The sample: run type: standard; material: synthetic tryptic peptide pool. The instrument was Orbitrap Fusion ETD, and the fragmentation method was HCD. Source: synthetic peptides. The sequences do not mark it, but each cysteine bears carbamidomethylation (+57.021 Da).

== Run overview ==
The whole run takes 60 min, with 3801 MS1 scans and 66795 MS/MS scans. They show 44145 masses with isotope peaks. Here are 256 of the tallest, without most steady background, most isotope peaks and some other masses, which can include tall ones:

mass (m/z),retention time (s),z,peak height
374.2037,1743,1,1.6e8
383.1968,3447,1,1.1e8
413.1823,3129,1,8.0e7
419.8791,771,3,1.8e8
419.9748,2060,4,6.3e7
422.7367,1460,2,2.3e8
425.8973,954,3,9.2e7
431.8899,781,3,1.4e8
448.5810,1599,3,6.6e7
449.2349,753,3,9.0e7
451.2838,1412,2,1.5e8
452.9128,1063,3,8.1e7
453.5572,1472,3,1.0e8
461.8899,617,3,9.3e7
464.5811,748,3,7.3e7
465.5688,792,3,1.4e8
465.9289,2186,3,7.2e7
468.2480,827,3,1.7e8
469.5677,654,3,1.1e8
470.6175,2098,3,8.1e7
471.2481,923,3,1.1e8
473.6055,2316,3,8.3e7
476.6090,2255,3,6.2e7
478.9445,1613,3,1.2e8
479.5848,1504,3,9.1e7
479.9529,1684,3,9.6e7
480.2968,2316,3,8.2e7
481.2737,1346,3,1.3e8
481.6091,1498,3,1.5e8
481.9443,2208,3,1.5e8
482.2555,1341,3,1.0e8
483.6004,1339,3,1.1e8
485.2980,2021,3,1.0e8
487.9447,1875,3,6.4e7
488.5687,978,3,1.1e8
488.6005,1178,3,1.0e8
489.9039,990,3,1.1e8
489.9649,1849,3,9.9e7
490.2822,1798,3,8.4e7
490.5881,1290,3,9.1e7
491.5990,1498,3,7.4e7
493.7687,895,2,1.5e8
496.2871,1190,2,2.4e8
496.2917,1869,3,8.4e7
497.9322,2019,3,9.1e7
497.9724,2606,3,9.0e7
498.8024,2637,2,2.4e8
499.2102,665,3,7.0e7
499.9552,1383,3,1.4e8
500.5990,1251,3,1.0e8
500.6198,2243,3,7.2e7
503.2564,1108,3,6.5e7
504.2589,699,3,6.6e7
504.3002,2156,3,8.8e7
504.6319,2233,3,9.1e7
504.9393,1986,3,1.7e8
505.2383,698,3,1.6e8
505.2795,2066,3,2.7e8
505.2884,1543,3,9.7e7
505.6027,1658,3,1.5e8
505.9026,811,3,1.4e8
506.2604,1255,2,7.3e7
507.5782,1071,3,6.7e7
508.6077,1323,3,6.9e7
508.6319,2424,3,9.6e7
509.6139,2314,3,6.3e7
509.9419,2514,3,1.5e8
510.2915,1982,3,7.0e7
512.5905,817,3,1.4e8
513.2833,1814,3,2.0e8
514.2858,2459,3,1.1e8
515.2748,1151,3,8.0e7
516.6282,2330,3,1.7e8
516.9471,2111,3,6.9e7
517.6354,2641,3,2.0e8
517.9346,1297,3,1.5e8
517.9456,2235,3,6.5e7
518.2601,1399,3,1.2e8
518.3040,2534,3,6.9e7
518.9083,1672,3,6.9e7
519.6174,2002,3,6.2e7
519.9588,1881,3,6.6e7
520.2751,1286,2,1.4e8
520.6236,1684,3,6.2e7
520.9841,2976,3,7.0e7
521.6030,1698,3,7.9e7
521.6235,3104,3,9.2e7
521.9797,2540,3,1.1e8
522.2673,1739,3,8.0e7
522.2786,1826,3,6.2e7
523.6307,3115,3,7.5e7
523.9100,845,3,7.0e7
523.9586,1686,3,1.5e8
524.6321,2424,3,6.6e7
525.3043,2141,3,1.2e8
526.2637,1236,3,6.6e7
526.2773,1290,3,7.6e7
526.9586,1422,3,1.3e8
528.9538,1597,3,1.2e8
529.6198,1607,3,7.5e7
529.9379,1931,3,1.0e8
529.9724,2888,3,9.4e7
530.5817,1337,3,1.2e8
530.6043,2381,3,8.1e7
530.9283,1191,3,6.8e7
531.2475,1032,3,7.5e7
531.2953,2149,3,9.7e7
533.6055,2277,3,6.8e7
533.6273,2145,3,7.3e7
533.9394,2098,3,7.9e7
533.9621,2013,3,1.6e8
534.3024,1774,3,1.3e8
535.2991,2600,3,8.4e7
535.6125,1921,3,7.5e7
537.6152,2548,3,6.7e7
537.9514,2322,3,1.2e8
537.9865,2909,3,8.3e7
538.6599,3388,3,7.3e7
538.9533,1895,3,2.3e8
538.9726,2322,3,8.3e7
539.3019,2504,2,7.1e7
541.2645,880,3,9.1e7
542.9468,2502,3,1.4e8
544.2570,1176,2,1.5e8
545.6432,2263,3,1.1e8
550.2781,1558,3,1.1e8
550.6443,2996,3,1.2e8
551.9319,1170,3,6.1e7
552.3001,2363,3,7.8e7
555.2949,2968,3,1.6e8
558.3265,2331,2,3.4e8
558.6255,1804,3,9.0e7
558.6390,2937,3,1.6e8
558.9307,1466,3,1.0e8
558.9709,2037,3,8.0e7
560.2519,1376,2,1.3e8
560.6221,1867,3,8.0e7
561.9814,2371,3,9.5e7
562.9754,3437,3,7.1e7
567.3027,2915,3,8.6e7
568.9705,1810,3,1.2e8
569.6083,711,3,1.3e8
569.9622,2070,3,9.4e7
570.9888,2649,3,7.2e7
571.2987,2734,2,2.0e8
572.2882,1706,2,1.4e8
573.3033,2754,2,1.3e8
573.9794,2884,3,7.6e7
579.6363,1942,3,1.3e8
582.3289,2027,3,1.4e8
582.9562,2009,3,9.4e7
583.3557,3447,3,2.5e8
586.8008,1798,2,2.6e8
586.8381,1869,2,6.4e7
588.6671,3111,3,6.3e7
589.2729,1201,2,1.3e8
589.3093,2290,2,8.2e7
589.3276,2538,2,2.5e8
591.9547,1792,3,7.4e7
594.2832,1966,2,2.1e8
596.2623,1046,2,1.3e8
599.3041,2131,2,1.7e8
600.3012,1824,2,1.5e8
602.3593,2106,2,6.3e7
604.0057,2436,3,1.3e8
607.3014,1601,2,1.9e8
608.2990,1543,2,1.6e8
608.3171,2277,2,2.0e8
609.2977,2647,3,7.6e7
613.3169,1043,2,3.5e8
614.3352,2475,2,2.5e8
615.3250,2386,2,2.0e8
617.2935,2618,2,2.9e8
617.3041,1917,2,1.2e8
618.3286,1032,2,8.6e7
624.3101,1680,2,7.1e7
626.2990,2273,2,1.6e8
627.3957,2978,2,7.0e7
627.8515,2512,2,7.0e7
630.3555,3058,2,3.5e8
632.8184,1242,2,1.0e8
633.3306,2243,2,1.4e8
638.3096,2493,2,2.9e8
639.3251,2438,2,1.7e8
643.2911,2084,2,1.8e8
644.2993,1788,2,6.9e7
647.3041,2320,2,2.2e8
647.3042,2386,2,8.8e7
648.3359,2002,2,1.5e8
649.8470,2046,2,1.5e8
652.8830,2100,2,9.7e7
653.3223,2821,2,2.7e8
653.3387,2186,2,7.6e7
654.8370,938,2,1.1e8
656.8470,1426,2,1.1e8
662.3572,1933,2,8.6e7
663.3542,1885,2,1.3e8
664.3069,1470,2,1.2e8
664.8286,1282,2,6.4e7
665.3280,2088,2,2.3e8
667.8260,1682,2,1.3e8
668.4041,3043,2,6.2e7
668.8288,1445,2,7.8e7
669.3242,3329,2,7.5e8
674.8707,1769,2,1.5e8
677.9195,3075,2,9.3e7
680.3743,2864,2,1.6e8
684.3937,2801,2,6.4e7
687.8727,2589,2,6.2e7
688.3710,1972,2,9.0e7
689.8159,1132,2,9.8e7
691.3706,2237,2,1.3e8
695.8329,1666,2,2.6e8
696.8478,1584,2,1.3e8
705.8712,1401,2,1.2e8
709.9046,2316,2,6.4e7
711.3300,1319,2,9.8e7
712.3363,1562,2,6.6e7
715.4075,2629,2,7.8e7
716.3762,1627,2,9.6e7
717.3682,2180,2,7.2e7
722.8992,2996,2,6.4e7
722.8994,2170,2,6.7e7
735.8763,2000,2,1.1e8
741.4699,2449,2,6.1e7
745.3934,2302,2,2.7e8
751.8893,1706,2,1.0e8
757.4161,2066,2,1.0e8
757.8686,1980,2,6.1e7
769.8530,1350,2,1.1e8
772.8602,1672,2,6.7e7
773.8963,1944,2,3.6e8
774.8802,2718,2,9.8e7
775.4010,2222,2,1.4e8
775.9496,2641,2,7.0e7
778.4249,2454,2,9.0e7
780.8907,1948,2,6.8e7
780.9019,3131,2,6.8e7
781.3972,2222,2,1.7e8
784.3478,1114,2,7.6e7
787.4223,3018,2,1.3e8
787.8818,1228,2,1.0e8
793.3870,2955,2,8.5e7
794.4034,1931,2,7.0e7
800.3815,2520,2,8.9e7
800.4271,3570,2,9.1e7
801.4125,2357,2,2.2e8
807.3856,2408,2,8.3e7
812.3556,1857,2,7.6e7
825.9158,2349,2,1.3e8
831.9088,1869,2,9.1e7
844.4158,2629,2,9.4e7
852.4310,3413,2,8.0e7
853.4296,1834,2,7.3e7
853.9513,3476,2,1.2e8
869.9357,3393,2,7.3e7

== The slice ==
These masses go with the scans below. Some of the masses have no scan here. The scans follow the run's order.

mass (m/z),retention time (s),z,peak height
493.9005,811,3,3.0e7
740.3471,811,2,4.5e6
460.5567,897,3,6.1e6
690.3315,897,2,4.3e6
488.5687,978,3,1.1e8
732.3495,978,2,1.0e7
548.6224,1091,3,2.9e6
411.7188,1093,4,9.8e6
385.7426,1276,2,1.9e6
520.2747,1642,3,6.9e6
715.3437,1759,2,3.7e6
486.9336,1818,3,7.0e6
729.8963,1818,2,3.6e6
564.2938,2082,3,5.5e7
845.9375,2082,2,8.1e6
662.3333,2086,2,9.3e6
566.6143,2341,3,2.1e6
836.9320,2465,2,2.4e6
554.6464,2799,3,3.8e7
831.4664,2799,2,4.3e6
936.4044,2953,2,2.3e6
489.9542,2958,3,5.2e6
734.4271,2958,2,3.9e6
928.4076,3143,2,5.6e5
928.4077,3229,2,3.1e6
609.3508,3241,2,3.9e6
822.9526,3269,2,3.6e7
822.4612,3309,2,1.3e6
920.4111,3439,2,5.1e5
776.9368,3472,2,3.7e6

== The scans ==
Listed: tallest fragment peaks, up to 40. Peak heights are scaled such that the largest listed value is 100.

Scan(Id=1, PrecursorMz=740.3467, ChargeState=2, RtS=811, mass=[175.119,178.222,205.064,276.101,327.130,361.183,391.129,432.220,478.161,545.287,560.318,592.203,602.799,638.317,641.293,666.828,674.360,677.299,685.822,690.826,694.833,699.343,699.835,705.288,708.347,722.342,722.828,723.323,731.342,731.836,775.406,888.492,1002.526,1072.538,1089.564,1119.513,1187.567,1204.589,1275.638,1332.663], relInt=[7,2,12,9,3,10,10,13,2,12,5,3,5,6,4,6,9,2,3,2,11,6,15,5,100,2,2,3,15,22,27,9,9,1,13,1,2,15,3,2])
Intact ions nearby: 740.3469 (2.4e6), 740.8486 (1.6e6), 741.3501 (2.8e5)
Leading candidate: M[Oxidation]GADSNITNKAGER
P(correct): 0.99
Peak assignments:
mz,ion
175.12,y1
205.06,b2
276.10,b3
327.13,b4-CH4SO
361.18,y3
391.13,b4
432.22,y4
478.16,b5
545.29,y10++
560.32,y5
592.20,b6
602.80,y11++
638.32,y12++
641.29,b7-CH4SO
666.83,y13++
674.36,y6
677.30,a7
705.29,b7
708.35,p-CH4SO++
731.34,p-H2O++
731.84,p-NH3++
775.41,y7
888.49,y8
1002.53,y9
1072.54,y10-NH3
1089.56,y10
1119.51,b11
1187.57,y11-NH3
1204.59,y11
1275.64,y12

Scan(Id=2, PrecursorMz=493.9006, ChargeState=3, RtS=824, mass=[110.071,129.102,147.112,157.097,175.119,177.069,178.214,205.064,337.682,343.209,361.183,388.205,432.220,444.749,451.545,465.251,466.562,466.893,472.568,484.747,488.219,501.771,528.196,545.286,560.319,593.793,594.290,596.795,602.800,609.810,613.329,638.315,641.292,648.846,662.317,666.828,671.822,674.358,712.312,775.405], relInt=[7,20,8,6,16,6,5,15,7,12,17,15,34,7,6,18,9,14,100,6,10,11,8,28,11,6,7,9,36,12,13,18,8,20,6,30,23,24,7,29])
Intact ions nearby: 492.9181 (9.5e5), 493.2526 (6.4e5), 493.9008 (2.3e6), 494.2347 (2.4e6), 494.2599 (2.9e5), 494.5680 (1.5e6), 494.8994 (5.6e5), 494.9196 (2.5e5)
The same neutral mass as scan 1, in a different charge state and at about the same time. Shared peaks include that scan's y4, y5, y6, y7, y10++, y11++, y12++ and y13++.
Leading candidate: M[Oxidation]GADSNITNKAGER
P(correct): 0.99
Peak assignments:
mz,ion
175.12,y1
177.07,a2
205.06,b2
337.68,y6++
361.18,y3
388.21,y7++
432.22,y4
444.75,y8++
472.57,p-CH4SO+++
501.77,y9++
545.29,y10++
560.32,y5
593.79,y11-H2O++
594.29,y11-NH3++
602.80,y11++
638.32,y12++
641.29,b7-CH4SO
666.83,y13++
674.36,y6
775.41,y7

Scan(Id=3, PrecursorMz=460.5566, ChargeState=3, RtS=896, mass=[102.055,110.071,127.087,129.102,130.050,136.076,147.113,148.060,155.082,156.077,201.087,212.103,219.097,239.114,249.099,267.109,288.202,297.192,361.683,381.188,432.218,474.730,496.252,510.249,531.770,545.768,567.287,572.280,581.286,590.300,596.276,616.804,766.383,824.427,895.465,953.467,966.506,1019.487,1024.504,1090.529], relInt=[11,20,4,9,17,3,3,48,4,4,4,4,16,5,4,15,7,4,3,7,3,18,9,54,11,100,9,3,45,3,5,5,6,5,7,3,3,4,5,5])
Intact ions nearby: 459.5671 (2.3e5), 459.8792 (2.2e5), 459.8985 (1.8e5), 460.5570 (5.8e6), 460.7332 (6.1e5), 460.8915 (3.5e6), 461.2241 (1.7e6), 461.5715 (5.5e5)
Leading candidate: HEVERAPEAAAAE
P(correct): 0.99
Peak assignments:
mz,ion
102.06,Imm-E
110.07,Imm-H
130.05,y1-H2O
148.06,y1
201.09,y2-H2O
219.10,y2
239.11,a2
249.10,b2-H2O
267.11,b2
361.68,b6++
474.73,b8++
510.25,b9++
545.77,b10++
572.28,b11-H2O++
581.29,b11++
616.80,b12++
1019.49,b9
1090.53,b10

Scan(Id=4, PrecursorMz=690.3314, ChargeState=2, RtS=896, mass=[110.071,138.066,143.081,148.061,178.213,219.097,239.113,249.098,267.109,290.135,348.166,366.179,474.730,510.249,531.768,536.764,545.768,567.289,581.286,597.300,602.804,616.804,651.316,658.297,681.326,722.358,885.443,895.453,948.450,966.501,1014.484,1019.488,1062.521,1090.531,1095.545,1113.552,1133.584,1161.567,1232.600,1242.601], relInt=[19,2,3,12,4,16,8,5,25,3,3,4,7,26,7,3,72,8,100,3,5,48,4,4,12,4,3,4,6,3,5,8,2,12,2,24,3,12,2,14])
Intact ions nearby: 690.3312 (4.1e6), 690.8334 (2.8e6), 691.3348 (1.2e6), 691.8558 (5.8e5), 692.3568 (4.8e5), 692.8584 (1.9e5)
Same neutral mass as scan 3, in a different charge state and at about the same time. Shared peaks include that scan's b9, b9++, b10, b10++, b11++, b12++, y1 and y2.
Leading candidate: HEVERAPEAAAAE
P(correct): 0.99
Peak assignments:
mz,ion
110.07,Imm-H
143.08,AA internal
148.06,y1
219.10,y2
239.11,a2
249.10,b2-H2O
267.11,b2
290.14,y3
348.17,b3-H2O
366.18,b3
474.73,b8++
510.25,b9++
536.76,b10-H2O++
545.77,b10++
581.29,b11++
616.80,b12++
651.32,b5
681.33,p-H2O++
722.36,b6
885.44,y9
948.45,b8
1014.48,y10
1019.49,b9
1062.52,a10
1090.53,b10
1095.55,y11-H2O
1113.55,y11
1133.58,a11
1161.57,b11
1232.60,b12
1242.60,y12

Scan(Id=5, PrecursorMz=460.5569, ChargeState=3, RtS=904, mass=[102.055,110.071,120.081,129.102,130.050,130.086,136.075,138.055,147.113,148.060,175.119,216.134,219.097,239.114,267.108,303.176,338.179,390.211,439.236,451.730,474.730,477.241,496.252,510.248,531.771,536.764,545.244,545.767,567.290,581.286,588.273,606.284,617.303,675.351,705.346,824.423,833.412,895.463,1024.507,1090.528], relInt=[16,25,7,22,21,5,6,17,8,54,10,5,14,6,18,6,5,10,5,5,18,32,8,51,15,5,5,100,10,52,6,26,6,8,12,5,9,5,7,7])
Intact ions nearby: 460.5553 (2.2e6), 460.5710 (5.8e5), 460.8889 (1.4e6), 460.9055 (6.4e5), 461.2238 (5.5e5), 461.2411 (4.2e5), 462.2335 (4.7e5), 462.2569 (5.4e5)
Same neutral mass as scan 4, at another charge and at about the same time. The peaks in common include that scan's b2, b8++, b9++, b10, b10++, b11++, y1 and y2.
Leading candidate: HEVERAPEAAAAE
P(correct): 0.99
Peak assignments:
mz,ion
102.06,Imm-E
110.07,Imm-H
130.05,y1-H2O
148.06,y1
219.10,y2
239.11,a2
267.11,b2
338.18,a3
474.73,b8++
510.25,b9++
536.76,b10-H2O++
545.77,b10++
581.29,b11++
1090.53,b10

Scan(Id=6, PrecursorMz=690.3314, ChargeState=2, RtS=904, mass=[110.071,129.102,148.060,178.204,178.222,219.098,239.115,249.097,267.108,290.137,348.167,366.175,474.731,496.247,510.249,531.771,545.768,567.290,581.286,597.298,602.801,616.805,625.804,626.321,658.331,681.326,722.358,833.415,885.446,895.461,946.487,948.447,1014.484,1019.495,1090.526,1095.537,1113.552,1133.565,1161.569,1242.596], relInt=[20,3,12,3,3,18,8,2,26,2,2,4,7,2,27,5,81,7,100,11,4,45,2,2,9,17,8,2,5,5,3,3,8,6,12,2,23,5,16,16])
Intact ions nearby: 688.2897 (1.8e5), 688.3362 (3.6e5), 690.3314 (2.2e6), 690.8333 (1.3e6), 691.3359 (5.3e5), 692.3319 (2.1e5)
The same precursor as scan 4 and at about the same time. Recurring here: scan 4's b12++, y1, y2, y3, y9, y10, y11 and y12.
Leading candidate: HEVERAPEAAAAE
P(correct): 0.99
Peak assignments:
mz,ion
110.07,Imm-H
148.06,y1
219.10,y2
239.12,a2
249.10,b2-H2O
267.11,b2
290.14,y3
348.17,b3-H2O
366.18,b3
474.73,b8++
510.25,b9++
545.77,b10++
581.29,b11++
616.81,b12++
681.33,p-H2O++
722.36,b6
885.45,y9
948.45,b8
1014.48,y10
1019.50,b9
1090.53,b10
1095.54,y11-H2O
1113.55,y11
1133.57,a11
1161.57,b11
1242.60,y12

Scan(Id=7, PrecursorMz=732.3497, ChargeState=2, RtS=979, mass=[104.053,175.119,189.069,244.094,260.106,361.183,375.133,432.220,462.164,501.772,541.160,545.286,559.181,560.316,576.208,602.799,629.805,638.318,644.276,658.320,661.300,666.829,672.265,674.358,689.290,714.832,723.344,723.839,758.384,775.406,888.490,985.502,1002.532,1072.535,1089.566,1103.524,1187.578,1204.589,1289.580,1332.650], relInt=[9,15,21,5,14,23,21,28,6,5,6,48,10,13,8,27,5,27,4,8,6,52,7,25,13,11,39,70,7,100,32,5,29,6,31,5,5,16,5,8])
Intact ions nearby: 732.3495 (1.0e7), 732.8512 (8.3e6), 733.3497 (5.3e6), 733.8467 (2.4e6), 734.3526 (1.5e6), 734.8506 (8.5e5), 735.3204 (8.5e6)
Against scan 1, the neutral mass is about 15.99 Da lighter. The peaks in common include scan 1's y8, y9, y10, y10++, y11, y11++, y12++ and y13++. Moved by the same mass: scan 1's b2 to 189.07, b3 to 260.11, b4 to 375.13, b5 to 462.16, b6 to 576.21.
Leading candidate: MGADSNITNKAGER
P(correct): 0.99
Peak assignments:
mz,ion
104.05,Imm-M
175.12,y1
189.07,b2
244.09,GAD internal
260.11,b3
361.18,y3
375.13,b4
432.22,y4
462.16,b5
501.77,y9++
545.29,y10++
559.18,b6-NH3
560.32,y5
576.21,b6
602.80,y11++
629.81,y12-NH3++
638.32,y12++
658.32,y13-NH3++
661.30,a7
666.83,y13++
672.27,b7-NH3
674.36,y6
689.29,b7
723.34,p-H2O++
723.84,p-NH3++
758.38,y7-NH3
775.41,y7
888.49,y8
985.50,y9-NH3
1002.53,y9
1072.54,y10-NH3
1089.57,y10
1103.52,b11
1204.59,y11
1289.58,b13
1332.65,y13

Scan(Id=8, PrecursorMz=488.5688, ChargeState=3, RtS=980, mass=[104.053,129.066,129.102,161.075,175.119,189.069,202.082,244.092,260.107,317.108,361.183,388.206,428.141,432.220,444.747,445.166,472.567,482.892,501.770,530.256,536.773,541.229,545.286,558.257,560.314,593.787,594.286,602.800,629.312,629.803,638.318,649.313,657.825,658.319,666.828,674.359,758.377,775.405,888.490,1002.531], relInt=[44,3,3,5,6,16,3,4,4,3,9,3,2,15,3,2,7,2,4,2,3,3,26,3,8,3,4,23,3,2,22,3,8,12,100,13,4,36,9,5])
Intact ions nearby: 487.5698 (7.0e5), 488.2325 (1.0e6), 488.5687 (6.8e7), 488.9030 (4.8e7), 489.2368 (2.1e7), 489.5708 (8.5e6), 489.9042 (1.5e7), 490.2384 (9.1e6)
The same neutral mass as scan 7, at another charge and at about the same time. The peaks in common include scan 7's y7, y8, y9, y9++, y10++, y11++, y12++ and y13++.
Leading candidate: MGADSNITNKAGER
P(correct): 0.99
Peak assignments:
mz,ion
104.05,Imm-M
129.07,GA internal
161.08,a2
175.12,y1
189.07,b2
202.08,SN internal
244.09,GAD internal
260.11,b3
317.11,DSN internal
361.18,y3
388.21,y7++
432.22,y4
444.75,y8++
482.89,p-NH3+++
501.77,y9++
536.77,y10-NH3++
545.29,y10++
560.31,y5
594.29,y11-NH3++
602.80,y11++
629.31,y12-H2O++
629.80,y12-NH3++
638.32,y12++
657.83,y13-H2O++
658.32,y13-NH3++
666.83,y13++
674.36,y6
758.38,y7-NH3
775.41,y7
888.49,y8
1002.53,y9

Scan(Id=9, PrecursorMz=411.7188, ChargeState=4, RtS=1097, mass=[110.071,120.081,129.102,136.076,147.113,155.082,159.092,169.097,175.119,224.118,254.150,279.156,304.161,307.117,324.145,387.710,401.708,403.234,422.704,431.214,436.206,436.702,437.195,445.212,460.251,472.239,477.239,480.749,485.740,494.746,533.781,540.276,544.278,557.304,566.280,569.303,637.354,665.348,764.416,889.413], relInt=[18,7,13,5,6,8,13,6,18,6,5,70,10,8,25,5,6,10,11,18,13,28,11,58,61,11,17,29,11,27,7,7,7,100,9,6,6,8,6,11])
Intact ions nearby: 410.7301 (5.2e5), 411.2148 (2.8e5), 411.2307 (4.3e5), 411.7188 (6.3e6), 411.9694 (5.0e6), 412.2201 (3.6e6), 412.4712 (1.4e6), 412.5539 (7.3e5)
Leading candidate: WHTGNRHVVPGVER
P(correct): 0.99
Peak assignments:
mz,ion
110.07,Imm-H
155.08,PG internal
159.09,Imm-W
175.12,y1
254.15,VPG internal
279.16,y5++
304.16,y2
324.15,b2
403.23,y3
436.21,b7-H2O++
436.70,b7-NH3++
445.21,b7++
460.25,y4
485.74,b8-H2O++
494.75,b8++
540.28,y5-NH3
544.28,b9++
557.30,y5
889.41,b7

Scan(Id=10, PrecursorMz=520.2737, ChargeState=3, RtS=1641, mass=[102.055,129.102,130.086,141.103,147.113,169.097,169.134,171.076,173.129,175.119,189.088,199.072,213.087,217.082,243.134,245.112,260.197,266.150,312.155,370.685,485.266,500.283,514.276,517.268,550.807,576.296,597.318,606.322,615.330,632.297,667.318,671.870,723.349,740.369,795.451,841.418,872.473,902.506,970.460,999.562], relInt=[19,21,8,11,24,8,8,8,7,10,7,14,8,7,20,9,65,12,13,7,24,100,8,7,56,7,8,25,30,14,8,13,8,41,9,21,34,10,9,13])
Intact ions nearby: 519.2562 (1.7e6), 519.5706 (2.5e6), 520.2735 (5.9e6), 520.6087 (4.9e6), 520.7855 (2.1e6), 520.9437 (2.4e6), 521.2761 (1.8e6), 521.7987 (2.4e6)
Leading candidate: ESLETPSNGRIDIK
P(correct): 0.99
Peak assignments:
mz,ion
102.06,a1
129.10,y1-H2O
130.09,y1-NH3
147.11,y1
189.09,a2
199.07,b2-H2O
217.08,b2
243.13,LE internal
260.20,y2
312.16,b3-H2O
500.28,y9++
514.28,p-H2O+++
550.81,y10++
606.32,y11-H2O++
615.33,y11++
671.87,y12++
902.51,y8
999.56,y9

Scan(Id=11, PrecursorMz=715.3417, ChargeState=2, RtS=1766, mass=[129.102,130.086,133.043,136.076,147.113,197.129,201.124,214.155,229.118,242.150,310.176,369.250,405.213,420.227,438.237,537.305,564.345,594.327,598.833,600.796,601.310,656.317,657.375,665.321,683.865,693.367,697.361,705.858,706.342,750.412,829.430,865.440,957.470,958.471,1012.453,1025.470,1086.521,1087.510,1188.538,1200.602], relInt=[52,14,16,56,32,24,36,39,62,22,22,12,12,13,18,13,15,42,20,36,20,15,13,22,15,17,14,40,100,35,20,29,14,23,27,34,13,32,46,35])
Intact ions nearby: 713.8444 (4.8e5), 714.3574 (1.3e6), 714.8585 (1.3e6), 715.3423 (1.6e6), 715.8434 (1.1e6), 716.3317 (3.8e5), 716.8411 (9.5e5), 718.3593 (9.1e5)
Leading candidate: QLYCDGVGVQYK
P(correct): 0.99
Peak assignments:
mz,ion
129.10,y1-H2O
130.09,y1-NH3
133.04,Imm-C(cam)
136.08,Imm-Y
147.11,y1
214.16,a2
242.15,b2
310.18,y2
405.21,b3
420.23,y3-H2O
438.24,y3
537.31,y4
594.33,y5
706.34,p-H2O++
750.41,y7
865.44,y8
1025.47,y9
1188.54,y10

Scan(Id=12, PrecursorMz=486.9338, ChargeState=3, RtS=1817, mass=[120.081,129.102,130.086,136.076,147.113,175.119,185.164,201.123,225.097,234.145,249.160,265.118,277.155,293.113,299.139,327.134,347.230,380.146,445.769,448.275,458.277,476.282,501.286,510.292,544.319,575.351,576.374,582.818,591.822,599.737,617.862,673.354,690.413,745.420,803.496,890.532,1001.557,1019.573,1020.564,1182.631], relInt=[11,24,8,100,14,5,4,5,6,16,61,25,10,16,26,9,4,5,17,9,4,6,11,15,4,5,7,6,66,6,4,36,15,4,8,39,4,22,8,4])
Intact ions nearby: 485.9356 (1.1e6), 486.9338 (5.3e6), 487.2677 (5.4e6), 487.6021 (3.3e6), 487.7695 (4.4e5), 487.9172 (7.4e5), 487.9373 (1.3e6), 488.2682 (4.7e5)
Leading candidate: LYYESLNKTLSK
P(correct): 0.99
Peak assignments:
mz,ion
129.10,y1-H2O
130.09,y1-NH3
136.08,Imm-Y
147.11,y1
201.12,SL internal
234.15,y2
249.16,a2
265.12,YE-CO internal
277.16,b2
293.11,YE internal
299.14,YY-CO internal
327.13,YY internal
347.23,y3
380.15,YES internal
445.77,y8++
448.28,y4
501.29,y9-H2O++
510.29,y9++
576.37,y5
582.82,y10-H2O++
591.82,y10++
673.35,y11++
690.41,y6
803.50,y7
890.53,y8
1001.56,y9-H2O
1019.57,y9
1020.56,y9 iso1
1182.63,y10

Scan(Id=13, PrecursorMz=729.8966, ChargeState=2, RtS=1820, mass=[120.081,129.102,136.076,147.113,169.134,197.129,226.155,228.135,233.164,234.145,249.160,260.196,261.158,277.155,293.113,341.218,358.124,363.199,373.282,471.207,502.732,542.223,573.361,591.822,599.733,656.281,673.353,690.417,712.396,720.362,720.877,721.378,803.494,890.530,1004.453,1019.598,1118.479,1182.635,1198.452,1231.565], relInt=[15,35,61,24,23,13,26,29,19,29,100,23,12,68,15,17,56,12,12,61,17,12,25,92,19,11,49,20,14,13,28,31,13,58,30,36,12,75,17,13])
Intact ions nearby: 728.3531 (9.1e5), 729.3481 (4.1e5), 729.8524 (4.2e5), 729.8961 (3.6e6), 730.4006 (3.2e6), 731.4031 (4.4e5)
Same neutral mass as scan 12, at another charge and at about the same time. Shared peaks include scan 12's y1, y2, y6, y7, y8, y10, y10++ and y11++.
Leading candidate: LYYESLNKTLSK
P(correct): 0.99
Peak assignments:
mz,ion
129.10,y1-H2O
136.08,Imm-Y
147.11,y1
228.14,LN internal
234.15,y2
249.16,a2
277.16,b2
293.11,YE internal
591.82,y10++
673.35,y11++
690.42,y6
721.38,p-NH3++
803.49,y7
890.53,y8
1182.64,y10

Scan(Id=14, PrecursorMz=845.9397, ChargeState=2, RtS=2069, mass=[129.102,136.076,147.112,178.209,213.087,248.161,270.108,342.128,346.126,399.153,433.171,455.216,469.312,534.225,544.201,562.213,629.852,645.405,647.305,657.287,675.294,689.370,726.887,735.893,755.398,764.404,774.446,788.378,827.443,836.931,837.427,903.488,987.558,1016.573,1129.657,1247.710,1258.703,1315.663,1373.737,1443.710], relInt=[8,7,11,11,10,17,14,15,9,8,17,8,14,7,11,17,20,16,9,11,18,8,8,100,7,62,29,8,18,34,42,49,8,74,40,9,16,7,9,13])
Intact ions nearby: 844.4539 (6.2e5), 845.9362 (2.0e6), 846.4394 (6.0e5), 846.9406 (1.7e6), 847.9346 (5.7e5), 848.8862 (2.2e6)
Leading candidate: YGPDEIIEERIQTK
P(correct): 0.99
Peak assignments:
mz,ion
129.10,y1-H2O
136.08,Imm-Y
147.11,y1
213.09,PD internal
248.16,y2
270.11,GPD internal
342.13,PDE internal
399.15,GPDE internal
433.17,b4
455.22,PDEI internal
534.23,a5
544.20,b5-H2O
562.21,b5
629.85,y10++
645.41,y5
647.31,a6
657.29,b6-H2O
675.29,b6
726.89,y12-H2O++
735.89,y12++
755.40,y13-H2O++
764.40,y13++
774.45,y6
788.38,b7
836.93,p-H2O++
837.43,p-NH3++
903.49,y7
1016.57,y8
1129.66,y9
1258.70,y10
1315.66,b11
1373.74,y11
1443.71,b12
Likely co-fragmented peptide: SEEVFLQVQYPPKK (2+, m/z 846.45): b3 346.13, y4 469.31, y8 987.56, y10 1247.71

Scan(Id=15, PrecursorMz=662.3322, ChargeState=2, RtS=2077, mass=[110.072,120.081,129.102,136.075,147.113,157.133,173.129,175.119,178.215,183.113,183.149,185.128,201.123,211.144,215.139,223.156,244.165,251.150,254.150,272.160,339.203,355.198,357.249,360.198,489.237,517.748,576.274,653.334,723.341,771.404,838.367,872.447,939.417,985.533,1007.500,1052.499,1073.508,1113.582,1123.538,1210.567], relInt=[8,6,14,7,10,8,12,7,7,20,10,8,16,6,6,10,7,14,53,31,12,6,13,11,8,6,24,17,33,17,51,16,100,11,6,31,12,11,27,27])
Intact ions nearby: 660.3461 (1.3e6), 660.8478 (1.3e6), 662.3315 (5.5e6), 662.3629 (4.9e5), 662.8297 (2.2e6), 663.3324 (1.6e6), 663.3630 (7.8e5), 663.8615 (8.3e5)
Leading candidate: ISALTDFSEGAGR
P(correct): 0.99
Peak assignments:
mz,ion
120.08,Imm-F
157.13,AL-CO internal
173.13,a2
175.12,y1
183.11,b2-H2O
185.13,AL internal
201.12,b2
215.14,LT internal
244.17,a3
254.15,b3-H2O
272.16,b3
360.20,y4
489.24,y5
517.75,y10-H2O++
576.27,y6
723.34,y7
838.37,y8
939.42,y9
1052.50,y10
1123.54,y11
1210.57,y12

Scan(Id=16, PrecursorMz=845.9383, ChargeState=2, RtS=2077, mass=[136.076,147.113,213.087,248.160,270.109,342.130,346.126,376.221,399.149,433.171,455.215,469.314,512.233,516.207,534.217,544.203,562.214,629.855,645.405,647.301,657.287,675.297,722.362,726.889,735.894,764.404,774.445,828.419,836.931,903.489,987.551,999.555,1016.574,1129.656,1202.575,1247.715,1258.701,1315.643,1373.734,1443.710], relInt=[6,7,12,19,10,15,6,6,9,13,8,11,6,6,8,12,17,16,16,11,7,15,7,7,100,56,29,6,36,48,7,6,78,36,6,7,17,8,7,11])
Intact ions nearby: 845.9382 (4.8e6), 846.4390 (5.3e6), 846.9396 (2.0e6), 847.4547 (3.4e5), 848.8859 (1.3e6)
Same precursor as scan 14 and at about the same time. Shared peaks include scan 14's y7, y8, y9, y10, y10++, y11, y12++ and y13++.
Leading candidate: YGPDEIIEERIQTK
P(correct): 0.99
Peak assignments:
mz,ion
136.08,Imm-Y
147.11,y1
213.09,PD internal
248.16,y2
270.11,GPD internal
342.13,PDE internal
376.22,y3
399.15,GPDE internal
433.17,b4
455.22,PDEI internal
534.22,a5
544.20,b5-H2O
562.21,b5
629.86,y10++
645.41,y5
647.30,a6
657.29,b6-H2O
675.30,b6
722.36,b12++
726.89,y12-H2O++
735.89,y12++
764.40,y13++
774.45,y6
836.93,p-H2O++
903.49,y7
999.56,y8-NH3
1016.57,y8
1129.66,y9
1202.58,b10
1258.70,y10
1315.64,b11
1373.73,y11
1443.71,b12
Likely co-fragmented peptide: SEEVFLQVQYPPKK (2+, m/z 846.45): b3 346.13, y4 469.31, y8 987.55, y10 1247.72

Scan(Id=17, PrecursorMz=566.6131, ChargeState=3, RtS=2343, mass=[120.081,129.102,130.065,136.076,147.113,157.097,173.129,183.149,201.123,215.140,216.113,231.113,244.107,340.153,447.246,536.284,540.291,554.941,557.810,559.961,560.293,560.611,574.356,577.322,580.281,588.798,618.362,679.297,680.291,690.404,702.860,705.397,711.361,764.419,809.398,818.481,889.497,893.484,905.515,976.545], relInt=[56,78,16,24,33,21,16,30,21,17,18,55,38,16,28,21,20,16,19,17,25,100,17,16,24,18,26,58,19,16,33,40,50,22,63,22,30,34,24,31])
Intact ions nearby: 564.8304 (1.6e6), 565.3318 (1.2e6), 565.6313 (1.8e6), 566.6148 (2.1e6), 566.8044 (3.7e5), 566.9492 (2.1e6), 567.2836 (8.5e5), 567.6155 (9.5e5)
Leading candidate: not identified

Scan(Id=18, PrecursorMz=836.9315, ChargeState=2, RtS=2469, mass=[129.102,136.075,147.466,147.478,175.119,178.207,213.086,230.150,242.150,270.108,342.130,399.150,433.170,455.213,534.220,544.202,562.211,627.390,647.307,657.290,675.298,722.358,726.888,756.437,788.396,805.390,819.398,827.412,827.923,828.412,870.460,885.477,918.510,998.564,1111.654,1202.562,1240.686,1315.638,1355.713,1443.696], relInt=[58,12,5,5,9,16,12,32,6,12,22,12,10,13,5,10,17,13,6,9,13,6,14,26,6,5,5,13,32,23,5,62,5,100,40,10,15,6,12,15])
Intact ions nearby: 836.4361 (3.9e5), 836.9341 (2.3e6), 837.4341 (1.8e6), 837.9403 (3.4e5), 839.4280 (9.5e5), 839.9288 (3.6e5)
Relative to scan 16, this peptide measures about 18.01 Da lighter. Shared peaks include that scan's b4, b5, b6, b10, b11, b12 and b12++. Moved by the same mass: that scan's y2 to 230.15, y5 to 627.39, y6 to 756.44, y7 to 885.48, y8 to 998.56.
Leading candidate: YGPDEIIEERIQT[Dehydrated]K
P(correct): 0.90
Peak assignments:
mz,ion
129.10,y1-H2O
136.08,Imm-Y
213.09,PD internal
230.15,y2
242.15,IQ internal
270.11,GPD internal
342.13,PDE internal
399.15,GPDE internal
433.17,b4
455.21,PDEI internal
534.22,a5
544.20,b5-H2O
562.21,b5
627.39,y5
647.31,a6
657.29,b6-H2O
675.30,b6
722.36,b12++
726.89,y12++
756.44,y6
788.40,b7
827.92,p-H2O++
828.41,p-NH3++
885.48,y7
998.56,y8
1111.65,y9
1202.56,b10
1240.69,y10
1315.64,b11
1355.71,y11
1443.70,b12

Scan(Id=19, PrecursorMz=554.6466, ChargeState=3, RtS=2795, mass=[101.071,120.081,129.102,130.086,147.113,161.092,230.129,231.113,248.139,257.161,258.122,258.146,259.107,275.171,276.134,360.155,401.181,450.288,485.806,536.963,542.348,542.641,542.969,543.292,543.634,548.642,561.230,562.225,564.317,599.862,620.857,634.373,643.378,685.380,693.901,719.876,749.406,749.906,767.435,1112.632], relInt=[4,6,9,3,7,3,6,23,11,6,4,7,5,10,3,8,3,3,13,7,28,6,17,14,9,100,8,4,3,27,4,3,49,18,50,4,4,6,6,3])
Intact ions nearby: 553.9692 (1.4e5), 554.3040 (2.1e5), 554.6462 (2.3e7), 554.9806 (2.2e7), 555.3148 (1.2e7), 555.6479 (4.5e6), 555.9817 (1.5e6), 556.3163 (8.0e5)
Leading candidate: QFTSDIALRLLEQK
P(correct): 0.99
Peak assignments:
mz,ion
101.07,a1
120.08,Imm-F
129.10,y1-H2O
130.09,y1-NH3
147.11,y1
248.14,a2
257.16,y2-H2O
258.12,b2-H2O
258.15,y2-NH3
259.11,b2-NH3
275.17,y2
276.13,b2
360.16,b3-NH3
450.29,y7++
485.81,y8++
542.35,y9++
548.64,p-H2O+++
561.23,b5-H2O
562.23,b5-H2O iso1
564.32,b10-H2O++
599.86,y10++
620.86,b11-H2O++
634.37,y11-H2O++
643.38,y11++
685.38,b12-H2O++
693.90,y12++
749.41,b13-H2O++
749.91,b13-NH3++
767.44,y13++

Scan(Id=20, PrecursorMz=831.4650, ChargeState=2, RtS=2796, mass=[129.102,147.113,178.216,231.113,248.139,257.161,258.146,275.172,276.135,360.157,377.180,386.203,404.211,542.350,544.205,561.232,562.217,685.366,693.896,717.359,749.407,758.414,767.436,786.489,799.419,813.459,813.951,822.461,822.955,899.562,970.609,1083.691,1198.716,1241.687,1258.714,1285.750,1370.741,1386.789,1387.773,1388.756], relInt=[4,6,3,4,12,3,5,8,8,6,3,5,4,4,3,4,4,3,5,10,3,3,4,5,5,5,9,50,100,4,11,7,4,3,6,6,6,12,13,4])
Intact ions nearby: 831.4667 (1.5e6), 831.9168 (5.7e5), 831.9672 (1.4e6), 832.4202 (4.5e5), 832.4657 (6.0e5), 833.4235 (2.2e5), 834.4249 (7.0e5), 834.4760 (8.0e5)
The same neutral mass as scan 19, in a different charge state and at about the same time. Recurring here: scan 19's b2, y1, y2, y9++, y12++ and y13++.
Leading candidate: QFTSDIALRLLEQK
P(correct): 0.99
Peak assignments:
mz,ion
129.10,y1-H2O
147.11,y1
248.14,a2
257.16,y2-H2O
258.15,y2-NH3
275.17,y2
276.14,b2
360.16,b3-NH3
377.18,b3
386.20,y3-H2O
404.21,y3
542.35,y9++
561.23,b5-H2O
562.22,b5-NH3
685.37,b12-H2O++
693.90,y12++
749.41,b13-H2O++
758.41,b13++
767.44,y13++
786.49,y6
822.46,p-H2O++
822.96,p-NH3++
899.56,y7
970.61,y8
1083.69,y9
1198.72,y10
1241.69,b11-NH3
1258.71,b11
1285.75,y11
1370.74,b12-NH3
1386.79,y12
1387.77,b12
1388.76,b12 iso1

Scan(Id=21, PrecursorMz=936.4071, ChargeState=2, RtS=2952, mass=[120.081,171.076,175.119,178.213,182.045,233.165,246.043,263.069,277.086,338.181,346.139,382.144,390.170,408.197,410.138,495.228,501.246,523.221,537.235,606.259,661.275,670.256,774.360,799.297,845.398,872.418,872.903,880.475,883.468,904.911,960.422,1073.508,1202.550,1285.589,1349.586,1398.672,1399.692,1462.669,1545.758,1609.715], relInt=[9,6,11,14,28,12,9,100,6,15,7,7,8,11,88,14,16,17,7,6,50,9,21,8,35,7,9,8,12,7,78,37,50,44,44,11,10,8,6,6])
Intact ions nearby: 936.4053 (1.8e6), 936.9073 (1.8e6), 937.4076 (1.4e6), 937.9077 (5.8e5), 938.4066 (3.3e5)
Leading candidate: DM[Oxidation]FIM[Oxidation]EIDAICYYR
P(correct): 0.99
Peak assignments:
mz,ion
120.08,Imm-F
175.12,y1
263.07,b2
277.09,M[Oxidation]E internal
338.18,y2
346.14,b3-CH4SO
382.14,a3
390.17,IM[Oxidation]E internal
408.20,M[Oxidation]FI internal
410.14,b3
495.23,a4
501.25,y3
523.22,b4
537.24,FIM[Oxidation]E internal
606.26,b5-CH4SO
661.28,y4
670.26,b5
774.36,y5
799.30,b6
845.40,y6
960.42,y7
1073.51,y8
1202.55,y9
1285.59,y10-CH4SO
1349.59,y10
1398.67,y11-CH4SO
1399.69,y11-CH4SO iso1
1462.67,y11
1545.76,y12-CH4SO

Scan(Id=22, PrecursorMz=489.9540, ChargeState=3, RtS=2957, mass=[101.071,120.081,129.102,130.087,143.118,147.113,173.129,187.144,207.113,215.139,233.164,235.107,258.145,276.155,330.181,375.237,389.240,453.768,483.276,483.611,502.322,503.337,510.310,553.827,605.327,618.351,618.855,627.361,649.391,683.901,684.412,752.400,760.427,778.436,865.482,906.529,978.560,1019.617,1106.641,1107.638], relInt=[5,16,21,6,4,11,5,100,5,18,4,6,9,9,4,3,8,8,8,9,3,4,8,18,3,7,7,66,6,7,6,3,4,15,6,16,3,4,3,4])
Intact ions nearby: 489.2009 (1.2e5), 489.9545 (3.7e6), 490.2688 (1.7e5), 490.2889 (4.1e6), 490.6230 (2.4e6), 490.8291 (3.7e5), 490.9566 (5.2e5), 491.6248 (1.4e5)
Leading candidate: TLFSIKEFILEK
P(correct): 0.99
Peak assignments:
mz,ion
120.08,Imm-F
129.10,y1-H2O
130.09,y1-NH3
147.11,y1
187.14,a2
207.11,FS-CO internal
215.14,b2
235.11,FS internal
258.15,y2-H2O
276.16,y2
389.24,y3
453.77,y7++
502.32,y4
510.31,y8++
553.83,y9++
618.35,y10-H2O++
618.86,y10-H2O++ iso1
627.36,y10++
649.39,y5
683.90,y11++
684.41,y11++ iso1
760.43,y6-H2O
778.44,y6
906.53,y7
1019.62,y8
1106.64,y9
1107.64,y9 iso1

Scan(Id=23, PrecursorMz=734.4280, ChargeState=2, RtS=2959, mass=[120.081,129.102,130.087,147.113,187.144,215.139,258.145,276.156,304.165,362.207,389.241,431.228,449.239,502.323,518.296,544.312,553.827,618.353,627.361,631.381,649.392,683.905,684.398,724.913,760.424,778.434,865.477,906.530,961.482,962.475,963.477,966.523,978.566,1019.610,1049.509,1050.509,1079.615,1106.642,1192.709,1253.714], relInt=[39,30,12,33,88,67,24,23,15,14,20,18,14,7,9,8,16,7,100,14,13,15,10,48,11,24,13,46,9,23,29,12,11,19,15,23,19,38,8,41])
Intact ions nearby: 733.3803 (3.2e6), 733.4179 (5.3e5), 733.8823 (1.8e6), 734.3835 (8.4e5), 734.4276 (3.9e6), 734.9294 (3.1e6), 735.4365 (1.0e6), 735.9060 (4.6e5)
Same neutral mass as scan 22, at another charge and at about the same time. Shared peaks include scan 22's y5, y6, y7, y8, y9, y9++, y10++ and y11++.
Leading candidate: TLFSIKEFILEK
P(correct): 0.99
Peak assignments:
mz,ion
120.08,Imm-F
129.10,y1-H2O
130.09,y1-NH3
147.11,y1
187.14,a2
215.14,b2
258.15,y2-H2O
276.16,y2
362.21,b3
389.24,y3
431.23,b4-H2O
449.24,b4
502.32,y4
518.30,IKEF internal
544.31,b5-H2O
553.83,y9++
618.35,y10-H2O++
627.36,y10++
631.38,y5-H2O
649.39,y5
683.91,y11++
684.40,y11++ iso1
760.42,y6-H2O
778.43,y6
906.53,y7
966.52,b8
1019.61,y8
1079.62,b9
1106.64,y9
1253.71,y10

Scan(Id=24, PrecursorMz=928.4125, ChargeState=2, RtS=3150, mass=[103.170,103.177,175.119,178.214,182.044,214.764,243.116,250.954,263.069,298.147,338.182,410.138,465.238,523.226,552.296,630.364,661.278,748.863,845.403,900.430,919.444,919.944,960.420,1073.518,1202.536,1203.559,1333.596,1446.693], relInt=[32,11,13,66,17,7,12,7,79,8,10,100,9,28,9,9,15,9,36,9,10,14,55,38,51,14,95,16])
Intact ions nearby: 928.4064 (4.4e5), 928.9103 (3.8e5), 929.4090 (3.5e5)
Against scan 21, this peptide measures about 15.99 Da lighter. Recurring here: scan 21's b4, y1, y2, y4, y6, y7, y8 and y9. Moved by the same mass: scan 21's y10 to 1333.60, y11 to 1446.69.
Leading candidate: DM[Oxidation]FIMEIDAICYYR
P(correct): 0.99
Peak assignments:
mz,ion
175.12,y1
263.07,b2
338.18,y2
410.14,b3
523.23,b4
661.28,y4
845.40,y6
960.42,y7
1073.52,y8
1202.54,y9
1203.56,y9 iso1
1333.60,y10
1446.69,y11

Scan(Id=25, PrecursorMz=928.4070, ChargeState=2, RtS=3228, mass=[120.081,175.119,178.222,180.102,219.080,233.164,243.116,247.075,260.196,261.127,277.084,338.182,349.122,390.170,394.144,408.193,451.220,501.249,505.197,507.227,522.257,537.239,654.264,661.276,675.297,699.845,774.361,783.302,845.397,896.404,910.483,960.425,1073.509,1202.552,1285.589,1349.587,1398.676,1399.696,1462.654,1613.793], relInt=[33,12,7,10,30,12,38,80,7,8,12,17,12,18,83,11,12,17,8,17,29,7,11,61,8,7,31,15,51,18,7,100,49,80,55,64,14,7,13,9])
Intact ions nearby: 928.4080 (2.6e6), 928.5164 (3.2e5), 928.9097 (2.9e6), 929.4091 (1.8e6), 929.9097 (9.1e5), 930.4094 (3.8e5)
The same precursor as scan 24. A modification may sit on another residue here, which would move the fragments between the two sites. Shared peaks include that scan's y1, y2, y4, y6, y7, y8 and y9.
Leading candidate: DMFIM[Oxidation]EIDAICYYR
P(correct): 0.99
Peak assignments:
mz,ion
120.08,Imm-F
175.12,y1
219.08,a2
247.08,b2
261.13,IM[Oxidation] internal
277.08,M[Oxidation]E internal
338.18,y2
390.17,IM[Oxidation]E internal
394.14,b3
408.19,FIM[Oxidation] internal
501.25,y3
505.20,M[Oxidation]EID internal
507.23,b4
537.24,FIM[Oxidation]E internal
654.26,b5
661.28,y4
675.30,y10++
774.36,y5
783.30,b6
845.40,y6
896.40,p-CH4SO++
960.43,y7
1073.51,y8
1202.55,y9
1285.59,y10-CH4SO
1349.59,y10
1398.68,y11-CH4SO
1399.70,y11-CH4SO iso1

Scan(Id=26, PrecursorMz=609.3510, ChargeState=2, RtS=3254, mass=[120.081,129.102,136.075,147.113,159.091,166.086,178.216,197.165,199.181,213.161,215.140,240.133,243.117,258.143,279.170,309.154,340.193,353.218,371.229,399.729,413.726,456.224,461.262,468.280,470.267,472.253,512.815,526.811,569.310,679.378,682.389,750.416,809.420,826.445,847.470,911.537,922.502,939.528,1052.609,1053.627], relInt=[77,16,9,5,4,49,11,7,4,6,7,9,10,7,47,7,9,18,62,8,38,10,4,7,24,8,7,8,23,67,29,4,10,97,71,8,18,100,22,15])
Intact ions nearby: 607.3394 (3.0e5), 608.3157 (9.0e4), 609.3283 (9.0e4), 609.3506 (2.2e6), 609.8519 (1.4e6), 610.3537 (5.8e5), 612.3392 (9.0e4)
Leading candidate: KEIPPNFLLF
P(correct): 0.99
Peak assignments:
mz,ion
120.08,Imm-F
166.09,y1
240.13,b2-H2O
258.14,b2
279.17,y2
309.15,PPN internal
340.19,b6++
353.22,b3-H2O
371.23,b3
413.73,b7++
456.22,PPNF internal
461.26,b8-H2O++
468.28,b4
470.27,b8++
472.25,PNFL internal
526.81,b9++
569.31,PPNFL internal
679.38,b6
682.39,PPNFLL internal
750.42,y6
809.42,b7-NH3
826.45,b7
847.47,y7
911.54,a8
922.50,b8-NH3
939.53,b8
1052.61,b9
1053.63,b9 iso1

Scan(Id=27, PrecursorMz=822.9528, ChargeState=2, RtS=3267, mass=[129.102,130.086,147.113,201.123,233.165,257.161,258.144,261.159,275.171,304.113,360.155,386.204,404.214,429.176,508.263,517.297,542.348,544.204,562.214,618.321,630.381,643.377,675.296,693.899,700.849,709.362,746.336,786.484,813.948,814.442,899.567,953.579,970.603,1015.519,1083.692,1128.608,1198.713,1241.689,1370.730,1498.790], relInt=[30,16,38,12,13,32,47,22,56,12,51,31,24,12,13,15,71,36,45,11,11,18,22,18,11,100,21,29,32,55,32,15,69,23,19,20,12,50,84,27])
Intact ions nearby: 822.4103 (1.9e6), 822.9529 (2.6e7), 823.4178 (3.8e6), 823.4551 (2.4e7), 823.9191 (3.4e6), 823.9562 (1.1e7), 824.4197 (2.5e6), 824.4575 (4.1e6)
Against scan 20, the neutral mass is about 17.02 Da lighter. The peaks in common include scan 20's y3, y6, y7, y8, y9, y9++, y10 and y12++. Shifted by that mass: that scan's b3 to 360.16, b11 to 1241.69, b12 to 1370.73.
Leading candidate: [Gln->pyro-Glu]-QFTSDIALRLLEQK
P(correct): 0.99
Peak assignments:
mz,ion
129.10,y1-H2O
130.09,y1-NH3
147.11,y1
257.16,y2-H2O
258.14,y2-NH3
275.17,y2
304.11,TSD internal
360.16,b3
386.20,y3-H2O
404.21,y3
429.18,b4-H2O
508.26,b9++
517.30,y4
542.35,y9++
544.20,b5-H2O
562.21,b5
630.38,y5
643.38,y11++
675.30,b6
693.90,y12++
746.34,b7
786.48,y6
813.95,p-H2O++
814.44,p-NH3++
899.57,y7
953.58,y8-NH3
970.60,y8
1015.52,b9
1083.69,y9
1128.61,b10
1198.71,y10
1241.69,b11
1370.73,b12
1498.79,b13

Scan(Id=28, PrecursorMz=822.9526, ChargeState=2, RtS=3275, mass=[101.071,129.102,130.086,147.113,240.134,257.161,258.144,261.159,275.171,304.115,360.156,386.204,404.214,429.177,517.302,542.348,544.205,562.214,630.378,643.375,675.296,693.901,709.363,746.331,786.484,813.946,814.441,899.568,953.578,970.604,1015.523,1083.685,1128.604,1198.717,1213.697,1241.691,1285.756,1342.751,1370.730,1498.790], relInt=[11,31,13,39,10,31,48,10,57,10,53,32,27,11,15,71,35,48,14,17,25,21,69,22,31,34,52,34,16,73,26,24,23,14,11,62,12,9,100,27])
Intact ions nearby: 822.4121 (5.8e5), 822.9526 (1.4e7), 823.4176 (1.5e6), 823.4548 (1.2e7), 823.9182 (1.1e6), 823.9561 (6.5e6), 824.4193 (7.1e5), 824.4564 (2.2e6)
Same precursor as scan 27 and at about the same time. Recurring here: that scan's y6, y7, y8, y9, y9++, y10, y11++ and y12++.
Leading candidate: [Gln->pyro-Glu]-QFTSDIALRLLEQK
P(correct): 0.99
Peak assignments:
mz,ion
101.07,Imm-Q
129.10,y1-H2O
130.09,y1-NH3
147.11,y1
257.16,y2-H2O
258.14,y2-NH3
275.17,y2
304.12,TSD internal
360.16,b3
386.20,y3-H2O
404.21,y3
429.18,b4-H2O
517.30,y4
542.35,y9++
544.21,b5-H2O
562.21,b5
630.38,y5
643.38,y11++
675.30,b6
693.90,y12++
746.33,b7
786.48,y6
813.95,p-H2O++
814.44,p-NH3++
899.57,y7
953.58,y8-NH3
970.60,y8
1015.52,b9
1083.69,y9
1128.60,b10
1198.72,y10
1213.70,a11
1241.69,b11
1285.76,y11
1342.75,a12
1370.73,b12
1498.79,b13

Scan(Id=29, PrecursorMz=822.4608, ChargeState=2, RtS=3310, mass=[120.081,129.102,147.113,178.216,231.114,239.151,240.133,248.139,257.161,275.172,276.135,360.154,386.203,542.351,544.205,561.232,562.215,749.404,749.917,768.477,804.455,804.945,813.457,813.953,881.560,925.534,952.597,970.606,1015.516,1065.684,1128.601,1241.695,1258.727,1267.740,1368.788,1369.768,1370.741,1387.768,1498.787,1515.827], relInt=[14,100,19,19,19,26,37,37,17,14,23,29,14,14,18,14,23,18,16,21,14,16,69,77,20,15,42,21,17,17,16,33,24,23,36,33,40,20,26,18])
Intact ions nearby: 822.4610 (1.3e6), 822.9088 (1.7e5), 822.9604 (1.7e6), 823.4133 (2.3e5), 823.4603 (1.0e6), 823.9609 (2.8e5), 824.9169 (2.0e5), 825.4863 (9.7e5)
Leading candidate: no confident match

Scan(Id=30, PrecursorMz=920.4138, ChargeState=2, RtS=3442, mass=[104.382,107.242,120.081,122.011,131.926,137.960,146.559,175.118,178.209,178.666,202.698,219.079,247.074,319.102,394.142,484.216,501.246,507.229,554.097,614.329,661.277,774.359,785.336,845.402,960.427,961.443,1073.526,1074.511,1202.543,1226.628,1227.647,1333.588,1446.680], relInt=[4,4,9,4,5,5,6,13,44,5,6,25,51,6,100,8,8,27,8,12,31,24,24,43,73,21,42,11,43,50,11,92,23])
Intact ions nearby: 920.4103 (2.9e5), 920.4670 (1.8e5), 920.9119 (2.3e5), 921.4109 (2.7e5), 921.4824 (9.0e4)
Against scan 25, the neutral mass is about 15.99 Da lighter. The peaks in common include scan 25's y1, y3, y4, y5, y6, y7, y8 and y9. Shifted by that mass: scan 25's y10 to 1333.59.
Leading candidate: DMFIMEIDAICYYR
P(correct): 0.99
Peak assignments:
mz,ion
120.08,Imm-F
175.12,y1
219.08,a2
247.07,b2
394.14,b3
484.22,y3-NH3
501.25,y3
507.23,b4
661.28,y4
774.36,y5
845.40,y6
960.43,y7
961.44,y7 iso1
1073.53,y8
1074.51,y8 iso1
1202.54,y9
1333.59,y10
1446.68,y11

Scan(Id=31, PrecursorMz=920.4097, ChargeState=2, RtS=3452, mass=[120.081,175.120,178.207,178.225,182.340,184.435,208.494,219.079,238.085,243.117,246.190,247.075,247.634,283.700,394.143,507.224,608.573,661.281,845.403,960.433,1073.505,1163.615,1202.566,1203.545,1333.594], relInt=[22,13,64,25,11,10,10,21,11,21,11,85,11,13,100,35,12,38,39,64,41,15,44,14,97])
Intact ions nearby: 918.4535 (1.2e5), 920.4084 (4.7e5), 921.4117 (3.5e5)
The same precursor as scan 30 and at about the same time. Recurring here: that scan's b4, y1, y4, y6, y7, y8, y9 and y10.
Leading candidate: DMFIMEIDAICYYR
P(correct): 0.99
Peak assignments:
mz,ion
120.08,Imm-F
175.12,y1
219.08,a2
247.08,b2
394.14,b3
507.22,b4
661.28,y4
845.40,y6
960.43,y7
1073.51,y8
1202.57,y9
1333.59,y10

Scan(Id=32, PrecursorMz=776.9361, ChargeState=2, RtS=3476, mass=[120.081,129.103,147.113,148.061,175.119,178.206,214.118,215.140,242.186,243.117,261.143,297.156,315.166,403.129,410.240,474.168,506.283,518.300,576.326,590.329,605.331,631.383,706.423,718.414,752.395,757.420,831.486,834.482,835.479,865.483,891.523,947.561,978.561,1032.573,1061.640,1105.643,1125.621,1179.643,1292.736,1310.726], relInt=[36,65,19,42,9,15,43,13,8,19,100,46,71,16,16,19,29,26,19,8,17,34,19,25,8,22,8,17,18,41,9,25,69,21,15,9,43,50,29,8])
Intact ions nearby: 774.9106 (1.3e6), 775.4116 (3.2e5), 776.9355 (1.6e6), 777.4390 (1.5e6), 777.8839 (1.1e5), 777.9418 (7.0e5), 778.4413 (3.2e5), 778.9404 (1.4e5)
Leading candidate: VNTLFSIKEFILE
P(correct): 0.99
Peak assignments:
mz,ion
120.08,Imm-F
148.06,y1
214.12,b2
215.14,TL internal
242.19,IK internal
261.14,y2
297.16,b3-H2O
315.17,b3
410.24,b4-H2O
518.30,IKEF internal
590.33,b10++
757.42,b7-H2O
891.52,y7
978.56,y8
1032.57,b9
1125.62,y9
1179.64,b10
1292.74,b11

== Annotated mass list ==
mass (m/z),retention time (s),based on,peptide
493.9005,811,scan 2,M[Oxidation]GADSNITNKAGER
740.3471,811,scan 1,M[Oxidation]GADSNITNKAGER
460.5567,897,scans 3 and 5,HEVERAPEAAAAE
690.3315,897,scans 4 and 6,HEVERAPEAAAAE
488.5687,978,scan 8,MGADSNITNKAGER
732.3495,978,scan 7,MGADSNITNKAGER
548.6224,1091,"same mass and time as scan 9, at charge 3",WHTGNRHVVPGVER
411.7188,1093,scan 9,WHTGNRHVVPGVER
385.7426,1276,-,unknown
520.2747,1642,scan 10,ESLETPSNGRIDIK
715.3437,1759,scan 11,QLYCDGVGVQYK
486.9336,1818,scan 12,LYYESLNKTLSK
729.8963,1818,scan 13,LYYESLNKTLSK
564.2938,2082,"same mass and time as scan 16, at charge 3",YGPDEIIEERIQTK
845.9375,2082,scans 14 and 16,YGPDEIIEERIQTK
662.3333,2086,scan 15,ISALTDFSEGAGR
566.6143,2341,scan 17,unknown
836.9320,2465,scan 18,YGPDEIIEERIQT[Dehydrated]K
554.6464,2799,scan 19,QFTSDIALRLLEQK
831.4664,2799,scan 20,QFTSDIALRLLEQK
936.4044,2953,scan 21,DM[Oxidation]FIM[Oxidation]EIDAICYYR
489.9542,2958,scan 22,TLFSIKEFILEK
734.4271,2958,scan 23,TLFSIKEFILEK
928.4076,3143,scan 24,DM[Oxidation]FIMEIDAICYYR
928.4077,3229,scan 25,DMFIM[Oxidation]EIDAICYYR
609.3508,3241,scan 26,KEIPPNFLLF
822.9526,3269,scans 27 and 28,[Gln->pyro-Glu]-QFTSDIALRLLEQK
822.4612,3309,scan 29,unknown
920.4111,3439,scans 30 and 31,DMFIMEIDAICYYR
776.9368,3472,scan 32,VNTLFSIKEFILE